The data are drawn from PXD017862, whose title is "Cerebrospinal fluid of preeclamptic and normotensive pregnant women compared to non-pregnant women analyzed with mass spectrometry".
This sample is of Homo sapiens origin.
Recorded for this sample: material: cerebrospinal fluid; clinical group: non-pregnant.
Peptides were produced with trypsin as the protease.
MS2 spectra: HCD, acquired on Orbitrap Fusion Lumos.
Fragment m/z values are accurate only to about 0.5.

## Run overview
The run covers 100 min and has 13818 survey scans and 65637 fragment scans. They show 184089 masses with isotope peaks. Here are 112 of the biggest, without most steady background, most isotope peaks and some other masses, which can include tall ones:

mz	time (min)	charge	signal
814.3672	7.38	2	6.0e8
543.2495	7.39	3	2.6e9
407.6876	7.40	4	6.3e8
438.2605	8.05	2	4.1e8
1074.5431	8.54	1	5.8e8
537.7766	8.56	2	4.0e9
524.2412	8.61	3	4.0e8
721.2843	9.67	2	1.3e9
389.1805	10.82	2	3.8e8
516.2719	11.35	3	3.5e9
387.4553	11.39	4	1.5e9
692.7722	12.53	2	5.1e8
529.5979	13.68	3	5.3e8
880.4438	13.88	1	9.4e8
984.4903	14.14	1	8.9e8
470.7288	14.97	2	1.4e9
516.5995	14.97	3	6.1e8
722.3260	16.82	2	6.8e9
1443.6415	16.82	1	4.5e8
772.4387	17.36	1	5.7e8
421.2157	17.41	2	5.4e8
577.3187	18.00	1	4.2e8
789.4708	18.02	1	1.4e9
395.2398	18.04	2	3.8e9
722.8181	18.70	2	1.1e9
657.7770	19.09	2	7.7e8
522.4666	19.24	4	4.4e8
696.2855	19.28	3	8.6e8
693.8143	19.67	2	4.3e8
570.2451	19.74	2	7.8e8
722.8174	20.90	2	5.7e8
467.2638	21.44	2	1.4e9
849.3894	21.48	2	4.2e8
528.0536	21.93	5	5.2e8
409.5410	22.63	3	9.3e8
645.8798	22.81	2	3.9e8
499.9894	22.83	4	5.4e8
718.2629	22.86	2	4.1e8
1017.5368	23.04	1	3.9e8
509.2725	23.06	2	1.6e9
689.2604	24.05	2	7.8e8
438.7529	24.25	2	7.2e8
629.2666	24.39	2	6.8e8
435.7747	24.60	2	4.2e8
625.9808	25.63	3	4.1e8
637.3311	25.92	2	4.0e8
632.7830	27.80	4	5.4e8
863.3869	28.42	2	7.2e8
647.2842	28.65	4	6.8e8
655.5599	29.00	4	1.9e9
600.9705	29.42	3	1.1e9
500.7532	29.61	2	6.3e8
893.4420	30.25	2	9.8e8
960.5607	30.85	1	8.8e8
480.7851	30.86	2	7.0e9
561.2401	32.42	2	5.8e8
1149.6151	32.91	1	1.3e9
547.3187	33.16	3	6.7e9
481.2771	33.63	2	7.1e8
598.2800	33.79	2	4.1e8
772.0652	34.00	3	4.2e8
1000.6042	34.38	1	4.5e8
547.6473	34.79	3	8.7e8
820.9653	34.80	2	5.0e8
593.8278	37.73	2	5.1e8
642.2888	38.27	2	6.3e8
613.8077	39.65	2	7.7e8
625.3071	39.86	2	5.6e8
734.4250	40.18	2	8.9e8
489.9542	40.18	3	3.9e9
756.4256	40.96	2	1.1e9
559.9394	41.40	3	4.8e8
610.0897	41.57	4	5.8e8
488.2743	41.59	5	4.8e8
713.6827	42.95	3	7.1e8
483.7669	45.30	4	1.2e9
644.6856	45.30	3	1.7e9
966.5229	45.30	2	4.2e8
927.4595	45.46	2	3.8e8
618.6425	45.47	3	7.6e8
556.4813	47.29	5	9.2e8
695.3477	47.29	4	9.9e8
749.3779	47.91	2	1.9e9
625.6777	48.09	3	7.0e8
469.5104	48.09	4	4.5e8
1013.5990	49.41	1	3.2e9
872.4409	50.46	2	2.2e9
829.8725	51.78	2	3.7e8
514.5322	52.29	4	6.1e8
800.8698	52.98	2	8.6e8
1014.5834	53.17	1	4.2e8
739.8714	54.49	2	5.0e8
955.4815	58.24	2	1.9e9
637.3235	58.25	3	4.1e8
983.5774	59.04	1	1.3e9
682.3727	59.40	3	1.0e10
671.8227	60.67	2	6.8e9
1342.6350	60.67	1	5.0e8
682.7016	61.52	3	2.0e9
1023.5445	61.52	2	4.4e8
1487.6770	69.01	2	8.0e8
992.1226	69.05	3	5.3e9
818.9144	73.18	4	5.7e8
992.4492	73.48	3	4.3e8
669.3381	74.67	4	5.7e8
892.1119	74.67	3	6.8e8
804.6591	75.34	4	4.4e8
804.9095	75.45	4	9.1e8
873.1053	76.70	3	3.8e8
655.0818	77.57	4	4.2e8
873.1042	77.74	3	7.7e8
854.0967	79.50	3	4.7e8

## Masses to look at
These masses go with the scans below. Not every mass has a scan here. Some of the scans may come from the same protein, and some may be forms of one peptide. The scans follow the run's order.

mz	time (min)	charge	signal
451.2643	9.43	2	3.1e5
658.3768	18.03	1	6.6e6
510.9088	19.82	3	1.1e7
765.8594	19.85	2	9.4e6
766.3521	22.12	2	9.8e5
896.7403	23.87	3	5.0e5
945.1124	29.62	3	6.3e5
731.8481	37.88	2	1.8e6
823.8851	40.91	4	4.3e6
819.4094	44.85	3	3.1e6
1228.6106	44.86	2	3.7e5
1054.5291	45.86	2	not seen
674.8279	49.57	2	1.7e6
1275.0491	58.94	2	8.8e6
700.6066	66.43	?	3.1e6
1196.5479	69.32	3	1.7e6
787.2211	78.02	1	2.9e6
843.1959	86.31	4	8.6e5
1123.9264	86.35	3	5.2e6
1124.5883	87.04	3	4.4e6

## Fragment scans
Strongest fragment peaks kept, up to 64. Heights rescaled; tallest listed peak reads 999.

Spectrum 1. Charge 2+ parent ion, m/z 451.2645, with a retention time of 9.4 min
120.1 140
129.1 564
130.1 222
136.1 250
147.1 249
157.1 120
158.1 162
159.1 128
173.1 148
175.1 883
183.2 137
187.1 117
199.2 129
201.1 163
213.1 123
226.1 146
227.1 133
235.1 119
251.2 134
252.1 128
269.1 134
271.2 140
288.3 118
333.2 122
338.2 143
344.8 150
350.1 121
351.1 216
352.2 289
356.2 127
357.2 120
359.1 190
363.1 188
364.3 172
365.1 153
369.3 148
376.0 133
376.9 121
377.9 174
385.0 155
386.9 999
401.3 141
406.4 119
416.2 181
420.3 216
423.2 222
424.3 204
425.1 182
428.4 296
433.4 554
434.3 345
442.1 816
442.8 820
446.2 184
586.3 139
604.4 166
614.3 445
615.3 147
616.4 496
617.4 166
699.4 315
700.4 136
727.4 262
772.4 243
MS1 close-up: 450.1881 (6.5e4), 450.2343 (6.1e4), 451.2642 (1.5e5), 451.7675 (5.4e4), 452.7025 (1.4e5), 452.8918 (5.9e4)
Fragment ions: 175.1 = y1, 288.3 = y2, 359.1 = y3, 446.2 = y4, 616.4 = y6, 772.4 = y7, 386.9 = y7(2+), 614.3 = b6, 727.4 = b7, 157.1 = y1-18, 158.1 = y1-17, 269.1 = b2-17, 442.1 = precursor-18(2+), 615.3 = b6 M+1, 617.4 = y6 M+1
Shortlist:
1) ERGLSAIR (near certain)

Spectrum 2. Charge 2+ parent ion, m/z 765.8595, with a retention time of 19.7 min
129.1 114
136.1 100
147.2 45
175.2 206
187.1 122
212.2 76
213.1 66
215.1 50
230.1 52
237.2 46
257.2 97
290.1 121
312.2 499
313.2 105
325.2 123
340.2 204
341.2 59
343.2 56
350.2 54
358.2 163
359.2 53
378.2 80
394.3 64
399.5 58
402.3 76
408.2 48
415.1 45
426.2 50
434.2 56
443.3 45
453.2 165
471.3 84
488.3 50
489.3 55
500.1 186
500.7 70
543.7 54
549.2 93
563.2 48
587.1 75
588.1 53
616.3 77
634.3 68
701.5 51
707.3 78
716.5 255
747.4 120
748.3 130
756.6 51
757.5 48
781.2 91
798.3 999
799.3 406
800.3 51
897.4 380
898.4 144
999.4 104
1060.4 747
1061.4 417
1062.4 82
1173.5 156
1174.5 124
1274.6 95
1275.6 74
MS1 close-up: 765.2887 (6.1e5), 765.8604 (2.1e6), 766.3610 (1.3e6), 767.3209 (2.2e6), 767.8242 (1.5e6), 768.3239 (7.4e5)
Fragment ions: 175.2 = y1, 312.2 = y2, 798.3 = y6, 897.4 = y7, 1060.4 = y8, 1173.5 = y9, 1274.6 = y10, 129.1 = b2, 257.2 = b3, 358.2 = b4, 471.3 = b5, 634.3 = b6, 781.2 = y6-17, 340.2 = b4-18, 453.2 = b5-18, 616.3 = b6-18, 443.3 = a5, 136.1 = Y immonium, 359.2 = b4 M+1, 799.3 = y6 M+1, 898.4 = y7 M+1, 1061.4 = y8 M+1, 1174.5 = y9 M+1, 1275.6 = y10 M+1
Shortlist:
1) GAQTLYVPNC[Carbamidomethyl]DHR (near certain)

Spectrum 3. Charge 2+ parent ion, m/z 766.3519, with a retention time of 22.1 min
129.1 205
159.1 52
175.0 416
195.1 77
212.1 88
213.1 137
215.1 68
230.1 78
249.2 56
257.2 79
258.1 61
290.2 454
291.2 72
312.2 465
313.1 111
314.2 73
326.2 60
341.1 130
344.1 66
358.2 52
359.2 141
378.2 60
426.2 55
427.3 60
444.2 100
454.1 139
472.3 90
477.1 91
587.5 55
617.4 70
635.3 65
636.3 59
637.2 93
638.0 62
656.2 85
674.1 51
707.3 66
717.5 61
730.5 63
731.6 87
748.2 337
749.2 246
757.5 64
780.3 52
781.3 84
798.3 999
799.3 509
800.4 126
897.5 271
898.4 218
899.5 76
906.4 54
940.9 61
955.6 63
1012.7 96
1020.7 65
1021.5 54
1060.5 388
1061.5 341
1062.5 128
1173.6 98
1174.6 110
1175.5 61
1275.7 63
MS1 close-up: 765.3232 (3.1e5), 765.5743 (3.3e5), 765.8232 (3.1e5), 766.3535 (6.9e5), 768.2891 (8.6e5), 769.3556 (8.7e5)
Against scan 2, the neutral mass is about 0.98 Da heavier. The peaks in common include scan 2's b2, y1, y2, y6, y7, y8 and y9.
Fragment ions: 175.0 = y1, 312.2 = y2, 427.3 = y3, 798.3 = y6, 897.5 = y7, 1060.5 = y8, 1173.6 = y9, 587.5 = y9(2+), 129.1 = b2, 258.1 = b3, 359.2 = b4, 472.3 = b5, 635.3 = b6, 780.3 = y6-18, 781.3 = y6-17, 341.1 = b4-18, 454.1 = b5-18, 617.4 = b6-18, 717.5 = b7-17, 230.1 = a3, 444.2 = a5, 757.5 = precursor-18(2+), 799.3 = y6 M+1
Shortlist:
1) GAQ[Deamidated]TLYVPNC[Carbamidomethyl]DHR (very likely)

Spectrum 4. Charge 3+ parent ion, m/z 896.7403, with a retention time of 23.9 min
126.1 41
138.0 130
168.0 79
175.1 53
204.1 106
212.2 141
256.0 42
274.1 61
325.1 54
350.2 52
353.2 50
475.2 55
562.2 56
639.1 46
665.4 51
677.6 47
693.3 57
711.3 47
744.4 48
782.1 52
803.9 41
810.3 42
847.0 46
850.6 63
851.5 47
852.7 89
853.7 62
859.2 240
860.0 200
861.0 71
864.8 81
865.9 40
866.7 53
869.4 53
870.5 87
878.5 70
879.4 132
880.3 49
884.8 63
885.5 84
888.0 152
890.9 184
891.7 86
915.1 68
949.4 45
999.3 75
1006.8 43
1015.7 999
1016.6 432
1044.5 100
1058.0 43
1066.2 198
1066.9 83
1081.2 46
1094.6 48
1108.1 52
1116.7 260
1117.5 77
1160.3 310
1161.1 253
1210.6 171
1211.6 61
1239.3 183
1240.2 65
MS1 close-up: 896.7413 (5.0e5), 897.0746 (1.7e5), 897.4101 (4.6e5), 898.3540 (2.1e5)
Fragment ions: 175.1 = y1, 949.4 = y8, 475.2 = y8(2+), 1015.7 = y19(2+), 1066.2 = y20(2+), 1116.7 = y21(2+), 1160.3 = y22(2+), 1210.6 = y23(2+), 1239.3 = y24(2+), 212.2 = b2, 870.5 = b18(2+), 353.2 = b4-17, 890.9 = precursor-18(3+)
Shortlist:
1) NPGTSTTPSQPNSAGVQDTEMGPCRR (very likely)

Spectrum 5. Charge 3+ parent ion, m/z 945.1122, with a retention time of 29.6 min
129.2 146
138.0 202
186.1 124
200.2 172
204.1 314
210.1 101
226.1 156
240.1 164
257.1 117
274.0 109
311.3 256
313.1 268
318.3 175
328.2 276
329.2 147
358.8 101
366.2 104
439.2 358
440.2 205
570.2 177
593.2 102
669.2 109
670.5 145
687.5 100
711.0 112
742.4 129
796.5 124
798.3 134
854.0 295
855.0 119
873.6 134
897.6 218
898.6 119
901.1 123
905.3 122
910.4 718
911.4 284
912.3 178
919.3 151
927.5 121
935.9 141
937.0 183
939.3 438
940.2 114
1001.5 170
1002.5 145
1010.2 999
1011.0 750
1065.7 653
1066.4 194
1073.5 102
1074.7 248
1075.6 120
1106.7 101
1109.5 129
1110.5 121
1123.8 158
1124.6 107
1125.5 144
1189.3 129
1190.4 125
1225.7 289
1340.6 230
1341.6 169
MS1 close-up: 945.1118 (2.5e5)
Fragment ions: 204.1 = y2, 318.3 = y3, 910.4 = y8, 1125.5 = y10, 1340.6 = y12, 854.0 = y16(2+), 897.6 = y17(2+), 1010.2 = y19(2+), 1123.8 = y21(2+), 1189.3 = y22(2+), 687.5 = b6, 796.5 = y15-18(2+), 439.2 = b4-18, 669.2 = b6-18, 798.3 = b7-17, 1109.5 = b10-18, 939.3 = precursor-18(3+), 911.4 = y8 M+1, 1341.6 = y12 M+1
Shortlist:
1) Q[Deamidated]AQQMVQPQSPVAVSQSKPGC[Carbamidomethyl]YDNGK (long shot)
2) QAQ[Deamidated]QMVQPQSPVAVSQSKPGC[Carbamidomethyl]YDNGK (long shot)
3) QAQQ[Deamidated]MVQPQSPVAVSQSKPGC[Carbamidomethyl]YDNGK (long shot)
4) QAQQMVQ[Deamidated]PQSPVAVSQSKPGC[Carbamidomethyl]YDNGK (long shot)
The doubt is over which residue is modified.

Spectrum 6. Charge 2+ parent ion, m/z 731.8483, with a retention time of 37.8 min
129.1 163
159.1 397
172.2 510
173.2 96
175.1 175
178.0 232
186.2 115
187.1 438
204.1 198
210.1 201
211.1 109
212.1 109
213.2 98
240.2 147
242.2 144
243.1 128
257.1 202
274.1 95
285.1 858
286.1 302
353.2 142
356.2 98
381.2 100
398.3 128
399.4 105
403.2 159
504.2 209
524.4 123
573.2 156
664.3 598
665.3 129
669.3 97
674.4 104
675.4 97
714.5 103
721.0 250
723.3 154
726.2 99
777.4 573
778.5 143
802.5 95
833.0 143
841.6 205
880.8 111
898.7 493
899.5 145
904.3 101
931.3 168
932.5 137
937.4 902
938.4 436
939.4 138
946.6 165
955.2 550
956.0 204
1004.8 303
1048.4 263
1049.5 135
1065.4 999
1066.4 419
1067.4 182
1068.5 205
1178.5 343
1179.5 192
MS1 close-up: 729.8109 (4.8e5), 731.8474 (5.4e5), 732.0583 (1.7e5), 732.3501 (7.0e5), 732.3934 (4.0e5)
Fragment ions: 175.1 = y1, 403.2 = y4, 504.2 = y5, 664.3 = y6, 777.4 = y7, 937.4 = y8, 1065.4 = y9, 1178.5 = y10, 172.2 = b2, 285.1 = b3, 398.3 = b4, 1048.4 = y9-17, 381.2 = b4-17, 669.3 = b6-17, 257.1 = a3, 665.3 = y6 M+1, 778.5 = y7 M+1, 938.4 = y8 M+1, 1049.5 = y9-17 M+1, 1066.4 = y9 M+1, 1179.5 = y10 M+1
Shortlist:
1) GNLLQC[Carbamidomethyl]IC[Carbamidomethyl]TGNGR (near certain)

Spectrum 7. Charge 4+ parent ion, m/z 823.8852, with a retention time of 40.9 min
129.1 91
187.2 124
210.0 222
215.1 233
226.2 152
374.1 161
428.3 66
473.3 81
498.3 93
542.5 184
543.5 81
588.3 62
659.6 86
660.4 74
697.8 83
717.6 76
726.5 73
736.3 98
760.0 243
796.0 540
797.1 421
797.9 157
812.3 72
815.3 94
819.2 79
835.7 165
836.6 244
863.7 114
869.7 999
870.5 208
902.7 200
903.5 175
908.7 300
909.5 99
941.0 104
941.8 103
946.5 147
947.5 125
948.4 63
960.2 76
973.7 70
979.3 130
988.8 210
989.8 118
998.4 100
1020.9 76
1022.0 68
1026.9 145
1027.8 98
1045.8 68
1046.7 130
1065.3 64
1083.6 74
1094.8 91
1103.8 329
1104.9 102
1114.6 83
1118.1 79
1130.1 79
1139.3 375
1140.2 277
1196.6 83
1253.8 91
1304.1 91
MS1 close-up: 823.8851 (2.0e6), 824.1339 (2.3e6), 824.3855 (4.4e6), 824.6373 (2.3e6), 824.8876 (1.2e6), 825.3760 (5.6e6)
Fragment ions: 588.3 = y5, 1046.7 = y17(2+), 815.3 = b8, 1114.6 = b11, 428.3 = b4-18
Shortlist:
1) AARFLAANLDASIDPC[Carbamidomethyl]QDFYSFAC[Carbamidomethyl]GGWLR (long shot)

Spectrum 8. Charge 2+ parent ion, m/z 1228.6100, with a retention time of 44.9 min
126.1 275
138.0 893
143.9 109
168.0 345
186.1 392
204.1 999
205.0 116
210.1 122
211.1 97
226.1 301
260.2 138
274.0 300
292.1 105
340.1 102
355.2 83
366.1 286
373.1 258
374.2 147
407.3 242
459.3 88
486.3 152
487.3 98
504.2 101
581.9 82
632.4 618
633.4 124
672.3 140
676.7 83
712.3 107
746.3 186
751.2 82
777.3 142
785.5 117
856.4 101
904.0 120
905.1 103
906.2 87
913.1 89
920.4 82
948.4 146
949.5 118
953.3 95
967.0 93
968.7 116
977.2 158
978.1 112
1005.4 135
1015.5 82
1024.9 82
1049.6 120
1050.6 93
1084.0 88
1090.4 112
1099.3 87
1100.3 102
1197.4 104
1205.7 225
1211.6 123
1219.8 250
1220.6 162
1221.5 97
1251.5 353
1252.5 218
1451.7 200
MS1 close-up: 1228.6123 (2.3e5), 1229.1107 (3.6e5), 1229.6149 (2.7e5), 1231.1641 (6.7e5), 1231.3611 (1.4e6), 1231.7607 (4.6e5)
Fragment ions: 260.2 = y2, 407.3 = y3, 632.4 = y5, 746.3 = y6, 1005.4 = y8, 1205.7 = y10, 672.3 = b6, 785.5 = b7, 948.4 = b8, 1049.6 = b9, 1251.5 = b11, 1451.7 = b13, 913.1 = b16(2+), 920.4 = a8, 856.4 = y7-18 or b15(2+), 1219.8 = precursor-18(2+), 633.4 = y5 M+1, 1050.6 = b9 M+1, 1252.5 = b11 M+1
Shortlist:
1) IRGESELYTSDTVMQNPQFIK (near certain)

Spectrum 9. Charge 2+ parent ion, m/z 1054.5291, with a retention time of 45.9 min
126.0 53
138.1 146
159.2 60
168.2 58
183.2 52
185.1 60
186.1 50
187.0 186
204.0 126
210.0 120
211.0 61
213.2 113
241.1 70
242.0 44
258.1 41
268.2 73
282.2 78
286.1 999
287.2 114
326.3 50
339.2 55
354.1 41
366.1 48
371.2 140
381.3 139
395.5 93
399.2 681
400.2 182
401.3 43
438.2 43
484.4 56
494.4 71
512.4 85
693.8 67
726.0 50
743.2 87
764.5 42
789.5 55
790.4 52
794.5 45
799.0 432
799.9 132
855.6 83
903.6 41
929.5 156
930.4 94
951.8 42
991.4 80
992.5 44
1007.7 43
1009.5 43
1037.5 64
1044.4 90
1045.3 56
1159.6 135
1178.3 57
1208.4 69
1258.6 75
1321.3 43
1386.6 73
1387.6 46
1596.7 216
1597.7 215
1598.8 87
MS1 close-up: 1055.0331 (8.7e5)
Fragment ions: 743.2 = y6, 929.5 = y8, 1044.4 = y9, 1159.6 = y10, 1258.6 = y11, 1386.6 = y13, 693.8 = y13(2+), 1596.7 = y15, 799.0 = y15(2+), 855.6 = y16(2+), 187.0 = b2, 286.1 = b3, 399.2 = b4, 512.4 = b5, 268.2 = b3-18, 381.3 = b4-18, 494.4 = b5-18, 159.2 = a2, 371.2 = a4, 484.4 = a5, 400.2 = b4 M+1, 930.4 = y8 M+1, 1045.3 = y9 M+1, 1387.6 = y13 M+1, 1597.7 = y15 M+1
Shortlist:
1) SVVLIPLGAVDDGEHSQ[Deamidated]NEK (likely)
2) SVVLIPLGAVDDGEHSQN[Deamidated]EK (long shot)
The doubt is over which residue is modified.

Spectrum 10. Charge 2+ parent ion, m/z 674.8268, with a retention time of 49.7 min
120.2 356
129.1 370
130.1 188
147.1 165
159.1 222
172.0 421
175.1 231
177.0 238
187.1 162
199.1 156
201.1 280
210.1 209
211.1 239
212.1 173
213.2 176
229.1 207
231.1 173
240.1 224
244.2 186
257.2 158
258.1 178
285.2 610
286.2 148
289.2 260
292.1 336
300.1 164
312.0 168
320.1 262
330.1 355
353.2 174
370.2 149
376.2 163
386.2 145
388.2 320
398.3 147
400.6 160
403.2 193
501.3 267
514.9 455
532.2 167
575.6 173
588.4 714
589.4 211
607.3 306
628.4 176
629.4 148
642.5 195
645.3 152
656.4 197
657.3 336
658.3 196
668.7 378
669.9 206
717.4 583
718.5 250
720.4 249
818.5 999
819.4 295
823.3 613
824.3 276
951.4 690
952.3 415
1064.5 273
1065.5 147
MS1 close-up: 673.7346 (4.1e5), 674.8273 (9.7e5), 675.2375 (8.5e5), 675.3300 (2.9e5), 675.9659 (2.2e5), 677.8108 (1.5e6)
Against scan 6, the neutral mass is about 114.04 Da lighter. Recurring here: that scan's b2, b3, b4, y1 and y4. Moved by the same mass: scan 6's y8 to 823.3, y9 to 951.4, y10 to 1064.5.
Fragment ions: 175.1 = y1, 403.2 = y4, 607.3 = y6, 720.4 = y7, 823.3 = y8, 951.4 = y9, 1064.5 = y10, 172.0 = b2, 285.2 = b3, 398.3 = b4, 386.2 = y4-17, 257.2 = a3, 370.2 = a4, 824.3 = y8 M+1, 952.3 = y9 M+1, 1065.5 = y10 M+1
Shortlist:
1) GNLLQCICTGNGR (near certain)

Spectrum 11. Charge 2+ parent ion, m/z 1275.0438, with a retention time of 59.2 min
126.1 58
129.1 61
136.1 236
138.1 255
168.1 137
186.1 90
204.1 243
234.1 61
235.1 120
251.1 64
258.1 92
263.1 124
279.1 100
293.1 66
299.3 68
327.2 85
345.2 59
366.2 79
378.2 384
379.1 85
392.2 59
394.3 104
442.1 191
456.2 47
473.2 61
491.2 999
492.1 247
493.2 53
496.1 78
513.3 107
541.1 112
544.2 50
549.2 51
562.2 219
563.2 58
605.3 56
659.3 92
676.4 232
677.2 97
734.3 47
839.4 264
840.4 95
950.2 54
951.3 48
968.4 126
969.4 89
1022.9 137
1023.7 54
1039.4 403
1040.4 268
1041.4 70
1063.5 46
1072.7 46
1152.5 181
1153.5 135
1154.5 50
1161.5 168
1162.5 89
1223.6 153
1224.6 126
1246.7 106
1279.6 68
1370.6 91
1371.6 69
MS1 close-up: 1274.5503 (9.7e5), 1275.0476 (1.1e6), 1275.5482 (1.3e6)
Fragment ions: 234.1 = y2, 394.3 = y3, 491.2 = y4, 562.2 = y5, 676.4 = y6, 839.4 = y7, 968.4 = y8, 1039.4 = y9, 1152.5 = y10, 1223.6 = y11, 1370.6 = y12, 263.1 = b2, 378.2 = b3, 541.1 = b4, 129.1 = y1-18, 473.2 = y4-18, 544.2 = y5-18, 659.3 = y6-17, 235.1 = a2, 513.3 = a4, 136.1 = Y immonium, 379.1 = b3 M+1, 492.1 = y4 M+1, 563.2 = y5 M+1, 677.2 = y6 M+1, 840.4 = y7 M+1, 969.4 = y8 M+1, 1040.4 = y9 M+1, 1153.5 = y10 M+1, 1224.6 = y11 M+1, 1371.6 = y12 M+1
Shortlist:
1) VYDYYETDEFAIAEYNAPC[Carbamidomethyl]SK isolated at M+1 (likely)

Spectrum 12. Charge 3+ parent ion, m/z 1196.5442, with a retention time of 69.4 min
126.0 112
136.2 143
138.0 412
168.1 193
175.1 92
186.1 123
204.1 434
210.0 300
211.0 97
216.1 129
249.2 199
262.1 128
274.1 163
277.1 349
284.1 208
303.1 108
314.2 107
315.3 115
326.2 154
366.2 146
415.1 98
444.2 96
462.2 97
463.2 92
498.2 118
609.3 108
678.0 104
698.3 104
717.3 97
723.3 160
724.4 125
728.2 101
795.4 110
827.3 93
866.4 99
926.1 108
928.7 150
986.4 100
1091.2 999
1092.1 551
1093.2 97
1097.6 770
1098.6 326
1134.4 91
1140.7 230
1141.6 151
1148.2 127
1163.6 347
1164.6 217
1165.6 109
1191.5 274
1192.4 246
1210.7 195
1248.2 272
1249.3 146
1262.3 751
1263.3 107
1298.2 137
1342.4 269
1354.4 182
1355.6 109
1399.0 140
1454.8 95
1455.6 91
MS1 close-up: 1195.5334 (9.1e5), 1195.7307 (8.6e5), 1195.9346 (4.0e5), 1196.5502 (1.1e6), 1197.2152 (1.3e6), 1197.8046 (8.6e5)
Fragment ions: 175.1 = y1, 262.1 = y2, 723.3 = y6, 1134.4 = y10, 1191.5 = y11, 1354.4 = y12, 678.0 = y12(2+), 928.7 = y16(2+), 1091.2 = y19(2+), 1140.7 = y20(2+), 1298.2 = y23(2+), 277.1 = b2, 249.2 = a2, 136.2 = Y immonium, 1192.4 = y11 M+1, 1355.6 = y12 M+1
Shortlist:
1) LYVSSQWEVSQ[Deamidated]VPLDLC[Carbamidomethyl]EVYGGGC[Carbamidomethyl]HGC[Carbamidomethyl]LMSR (long shot)
2) LYVSSQ[Deamidated]WEVSQVPLDLC[Carbamidomethyl]EVYGGGC[Carbamidomethyl]HGC[Carbamidomethyl]LMSR (long shot)
The doubt is over which residue is modified.

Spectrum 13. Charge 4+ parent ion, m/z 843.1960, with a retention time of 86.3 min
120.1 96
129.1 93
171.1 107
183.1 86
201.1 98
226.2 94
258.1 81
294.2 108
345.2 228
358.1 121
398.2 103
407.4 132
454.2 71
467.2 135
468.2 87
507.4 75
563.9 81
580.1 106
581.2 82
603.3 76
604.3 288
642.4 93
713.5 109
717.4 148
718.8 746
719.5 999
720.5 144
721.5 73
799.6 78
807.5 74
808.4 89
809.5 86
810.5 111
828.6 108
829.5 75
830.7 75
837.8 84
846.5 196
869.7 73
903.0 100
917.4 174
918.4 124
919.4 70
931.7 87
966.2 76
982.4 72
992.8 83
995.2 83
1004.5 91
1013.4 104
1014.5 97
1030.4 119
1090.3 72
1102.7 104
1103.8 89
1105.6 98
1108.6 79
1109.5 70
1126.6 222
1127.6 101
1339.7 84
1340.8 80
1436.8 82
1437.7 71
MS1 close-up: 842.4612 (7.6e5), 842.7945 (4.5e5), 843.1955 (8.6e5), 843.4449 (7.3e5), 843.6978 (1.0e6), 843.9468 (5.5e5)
Fragment ions: 345.2 = y3, 604.3 = y6, 717.4 = y7, 846.5 = y8, 917.4 = y9, 1030.4 = y10, 1339.7 = y13, 1436.8 = y14, 718.8 = y14(2+), 171.1 = b2, 258.1 = b3, 603.3 = b6, 1013.4 = b10, 1126.6 = b11, 129.1 = y1-18, 454.2 = b5-18, 642.4 = b7-18, 1108.6 = b11-18, 918.4 = y9 M+1, 1127.6 = b11 M+1, 1340.8 = y13 M+1, 1437.7 = y14 M+1
Shortlist:
1) VASVDMGPQQLPDGQSLPIPPVILAELGSDPTK (very likely)

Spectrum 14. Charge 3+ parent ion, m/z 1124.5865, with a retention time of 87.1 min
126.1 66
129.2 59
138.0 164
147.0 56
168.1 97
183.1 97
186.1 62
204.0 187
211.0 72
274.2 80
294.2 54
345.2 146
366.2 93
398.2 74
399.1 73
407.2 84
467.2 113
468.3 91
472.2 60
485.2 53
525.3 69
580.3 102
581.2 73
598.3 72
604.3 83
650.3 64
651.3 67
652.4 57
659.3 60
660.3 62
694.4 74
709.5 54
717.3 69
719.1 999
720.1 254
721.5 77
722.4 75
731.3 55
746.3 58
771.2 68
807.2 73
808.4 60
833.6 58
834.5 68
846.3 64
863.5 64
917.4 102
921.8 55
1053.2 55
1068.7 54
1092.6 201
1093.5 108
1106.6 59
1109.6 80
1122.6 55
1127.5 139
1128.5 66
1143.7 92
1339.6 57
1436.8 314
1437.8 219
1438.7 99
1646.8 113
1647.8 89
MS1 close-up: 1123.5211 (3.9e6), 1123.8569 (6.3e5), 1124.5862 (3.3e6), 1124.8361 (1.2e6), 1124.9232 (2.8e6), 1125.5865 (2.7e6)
Fragment ions: 147.0 = y1, 345.2 = y3, 274.2 = y5(2+), 604.3 = y6, 717.3 = y7, 846.3 = y8, 917.4 = y9, 1143.7 = y11, 1436.8 = y14, 719.1 = y14(2+), 1646.8 = y16, 1122.6 = y22(2+), 472.2 = b5, 660.3 = b7, 1127.5 = b11, 1339.6 = b13, 1109.6 = b11-18, 1128.5 = b11 M+1, 1437.8 = y14 M+1, 1647.8 = y16 M+1
Shortlist:
1) VASVDMGPQ[Deamidated]QLPDGQSLPIPPVILAELGSDPTK isolated at M+1 (very likely)

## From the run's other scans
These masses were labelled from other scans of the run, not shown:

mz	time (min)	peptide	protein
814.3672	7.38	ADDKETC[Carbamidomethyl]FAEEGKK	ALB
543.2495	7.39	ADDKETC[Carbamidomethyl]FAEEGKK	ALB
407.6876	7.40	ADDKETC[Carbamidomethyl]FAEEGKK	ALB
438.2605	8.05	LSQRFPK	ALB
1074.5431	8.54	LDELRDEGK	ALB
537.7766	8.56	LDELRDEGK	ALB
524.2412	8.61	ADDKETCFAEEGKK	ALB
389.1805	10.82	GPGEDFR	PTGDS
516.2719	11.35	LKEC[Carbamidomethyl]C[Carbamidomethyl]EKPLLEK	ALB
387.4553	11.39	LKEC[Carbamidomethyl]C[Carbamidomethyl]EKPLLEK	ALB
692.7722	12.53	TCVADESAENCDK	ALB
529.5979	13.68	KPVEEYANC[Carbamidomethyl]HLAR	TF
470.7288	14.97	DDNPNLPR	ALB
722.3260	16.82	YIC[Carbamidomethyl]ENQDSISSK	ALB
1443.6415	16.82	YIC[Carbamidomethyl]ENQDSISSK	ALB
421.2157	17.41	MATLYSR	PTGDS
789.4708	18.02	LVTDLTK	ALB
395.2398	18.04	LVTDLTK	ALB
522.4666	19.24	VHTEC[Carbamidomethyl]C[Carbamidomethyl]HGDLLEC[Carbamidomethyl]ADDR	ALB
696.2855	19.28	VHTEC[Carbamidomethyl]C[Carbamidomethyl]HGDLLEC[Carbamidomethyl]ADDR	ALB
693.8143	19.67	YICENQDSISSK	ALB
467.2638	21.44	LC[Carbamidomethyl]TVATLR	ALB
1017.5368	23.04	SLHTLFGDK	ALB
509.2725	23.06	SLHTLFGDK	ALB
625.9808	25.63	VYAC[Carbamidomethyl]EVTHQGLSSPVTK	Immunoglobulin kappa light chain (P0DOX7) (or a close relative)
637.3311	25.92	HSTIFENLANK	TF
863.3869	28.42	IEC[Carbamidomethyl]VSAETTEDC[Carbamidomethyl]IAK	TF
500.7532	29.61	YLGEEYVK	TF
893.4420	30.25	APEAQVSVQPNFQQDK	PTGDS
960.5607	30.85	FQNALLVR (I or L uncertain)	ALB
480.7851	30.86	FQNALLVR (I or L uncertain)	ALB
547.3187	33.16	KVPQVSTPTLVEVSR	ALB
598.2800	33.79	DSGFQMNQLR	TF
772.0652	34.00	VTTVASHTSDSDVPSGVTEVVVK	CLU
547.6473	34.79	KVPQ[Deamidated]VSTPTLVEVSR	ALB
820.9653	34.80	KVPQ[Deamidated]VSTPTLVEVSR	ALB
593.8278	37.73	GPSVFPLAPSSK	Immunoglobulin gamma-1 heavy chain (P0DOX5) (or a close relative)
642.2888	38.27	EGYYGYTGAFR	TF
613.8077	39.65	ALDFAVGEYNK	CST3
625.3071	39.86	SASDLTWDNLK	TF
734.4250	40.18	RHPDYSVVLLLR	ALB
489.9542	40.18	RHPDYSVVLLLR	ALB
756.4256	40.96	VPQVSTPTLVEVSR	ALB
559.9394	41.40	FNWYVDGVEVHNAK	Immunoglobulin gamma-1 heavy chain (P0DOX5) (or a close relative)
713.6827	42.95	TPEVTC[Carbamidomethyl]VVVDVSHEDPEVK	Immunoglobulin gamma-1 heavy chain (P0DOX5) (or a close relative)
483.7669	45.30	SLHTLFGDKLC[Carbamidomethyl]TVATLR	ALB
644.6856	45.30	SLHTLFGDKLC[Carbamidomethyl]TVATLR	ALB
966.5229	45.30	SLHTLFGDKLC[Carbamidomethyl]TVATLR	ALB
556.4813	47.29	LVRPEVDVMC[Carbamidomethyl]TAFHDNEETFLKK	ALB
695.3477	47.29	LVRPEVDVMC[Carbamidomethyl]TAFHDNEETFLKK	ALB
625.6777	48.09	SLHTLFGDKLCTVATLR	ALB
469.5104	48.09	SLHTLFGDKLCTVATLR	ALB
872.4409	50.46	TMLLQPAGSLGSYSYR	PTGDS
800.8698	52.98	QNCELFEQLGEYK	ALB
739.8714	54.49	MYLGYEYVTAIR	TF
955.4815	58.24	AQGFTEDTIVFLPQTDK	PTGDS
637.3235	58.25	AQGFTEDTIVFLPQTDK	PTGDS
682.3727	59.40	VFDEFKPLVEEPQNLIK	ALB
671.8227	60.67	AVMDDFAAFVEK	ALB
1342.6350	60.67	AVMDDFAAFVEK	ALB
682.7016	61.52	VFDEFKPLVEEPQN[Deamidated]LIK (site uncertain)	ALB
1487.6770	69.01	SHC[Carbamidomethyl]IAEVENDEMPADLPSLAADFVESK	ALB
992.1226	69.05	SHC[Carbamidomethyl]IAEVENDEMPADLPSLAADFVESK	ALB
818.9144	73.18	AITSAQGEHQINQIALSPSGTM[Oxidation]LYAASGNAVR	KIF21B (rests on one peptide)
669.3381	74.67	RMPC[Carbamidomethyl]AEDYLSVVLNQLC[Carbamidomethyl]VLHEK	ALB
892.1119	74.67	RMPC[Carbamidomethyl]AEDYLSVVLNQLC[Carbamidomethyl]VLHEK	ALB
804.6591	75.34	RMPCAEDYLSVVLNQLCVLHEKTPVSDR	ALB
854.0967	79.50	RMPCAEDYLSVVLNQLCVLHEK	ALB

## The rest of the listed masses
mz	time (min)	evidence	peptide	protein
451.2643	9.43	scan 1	ERGLSAIR	APOE
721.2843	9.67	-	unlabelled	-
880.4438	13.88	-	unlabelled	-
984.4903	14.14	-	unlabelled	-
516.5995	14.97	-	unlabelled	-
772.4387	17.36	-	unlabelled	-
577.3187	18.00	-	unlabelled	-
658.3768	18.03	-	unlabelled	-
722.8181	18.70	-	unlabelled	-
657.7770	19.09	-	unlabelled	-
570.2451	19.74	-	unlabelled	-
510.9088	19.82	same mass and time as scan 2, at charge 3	GAQTLYVPNC[Carbamidomethyl]DHR	IGFBP6
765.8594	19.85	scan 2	GAQTLYVPNC[Carbamidomethyl]DHR	IGFBP6
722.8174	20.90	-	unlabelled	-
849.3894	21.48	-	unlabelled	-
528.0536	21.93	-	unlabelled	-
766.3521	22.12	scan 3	GAQ[Deamidated]TLYVPNC[Carbamidomethyl]DHR	IGFBP6
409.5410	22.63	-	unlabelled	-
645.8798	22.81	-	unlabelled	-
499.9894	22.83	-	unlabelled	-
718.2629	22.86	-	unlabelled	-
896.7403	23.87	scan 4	NPGTSTTPSQPNSAGVQDTEMGPCRR	IGFBP6
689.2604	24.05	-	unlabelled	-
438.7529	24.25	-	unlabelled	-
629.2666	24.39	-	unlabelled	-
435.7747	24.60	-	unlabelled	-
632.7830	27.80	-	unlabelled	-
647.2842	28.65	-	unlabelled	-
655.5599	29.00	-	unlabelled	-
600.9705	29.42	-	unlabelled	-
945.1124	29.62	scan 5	Q[Deamidated]AQQMVQPQSPVAVSQSKPGC[Carbamidomethyl]YDNGK (site uncertain)	FN1
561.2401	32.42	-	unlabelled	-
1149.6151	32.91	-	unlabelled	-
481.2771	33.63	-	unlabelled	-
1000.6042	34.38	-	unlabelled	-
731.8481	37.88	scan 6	GNLLQC[Carbamidomethyl]IC[Carbamidomethyl]TGNGR	FN1
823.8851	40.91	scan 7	AARFLAANLDASIDPC[Carbamidomethyl]QDFYSFAC[Carbamidomethyl]GGWLR (only a guess)	-
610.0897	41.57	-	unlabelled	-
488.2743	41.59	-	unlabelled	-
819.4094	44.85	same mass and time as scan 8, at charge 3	IRGESELYTSDTVMQNPQFIK	SEMA7A
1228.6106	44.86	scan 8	IRGESELYTSDTVMQNPQFIK	SEMA7A
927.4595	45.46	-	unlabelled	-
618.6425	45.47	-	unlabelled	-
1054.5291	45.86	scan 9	SVVLIPLGAVDDGEHSQ[Deamidated]NEK (site uncertain)	CNDP1
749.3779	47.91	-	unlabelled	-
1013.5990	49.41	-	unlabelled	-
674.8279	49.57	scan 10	GNLLQCICTGNGR	FN1
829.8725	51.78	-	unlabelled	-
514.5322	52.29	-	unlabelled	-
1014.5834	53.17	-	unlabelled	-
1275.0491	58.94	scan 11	VYDYYETDEFAIAEYNAPC[Carbamidomethyl]SK isolated at M+1 (uncertain)	A2M, if the peptide is right
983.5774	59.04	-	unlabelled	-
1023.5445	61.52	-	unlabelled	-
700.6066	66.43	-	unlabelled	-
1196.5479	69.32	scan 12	LYVSSQWEVSQ[Deamidated]VPLDLC[Carbamidomethyl]EVYGGGC[Carbamidomethyl]HGC[Carbamidomethyl]LMSR (only a guess)	SEMA7A, if the peptide is right
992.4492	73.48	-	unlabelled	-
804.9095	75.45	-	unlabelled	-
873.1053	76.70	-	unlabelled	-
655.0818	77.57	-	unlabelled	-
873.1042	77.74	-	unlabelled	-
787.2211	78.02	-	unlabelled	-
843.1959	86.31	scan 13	VASVDMGPQQLPDGQSLPIPPVILAELGSDPTK	CNDP1
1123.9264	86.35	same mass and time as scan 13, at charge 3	VASVDMGPQQLPDGQSLPIPPVILAELGSDPTK	CNDP1
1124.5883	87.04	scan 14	VASVDMGPQ[Deamidated]QLPDGQSLPIPPVILAELGSDPTK isolated at M+1	CNDP1

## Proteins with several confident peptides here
- Scans 2, 3 and 4: 2 peptides of Insulin-like growth factor-binding protein 6 (IGFBP6, P24592). These scans cover residues 140-165 and 181-193 of its 240 residues.
- Scans 5, 6 and 10: 2 peptides of Fibronectin (FN1, P02751). These scans cover residues 32-57 and 253-265 of its 2477 residues.
- Scans 9, 13 and 14: 2 peptides of Beta-Ala-His dipeptidase (CNDP1, Q96KN2). These scans cover residues 92-124 and 464-483 of its 507 residues.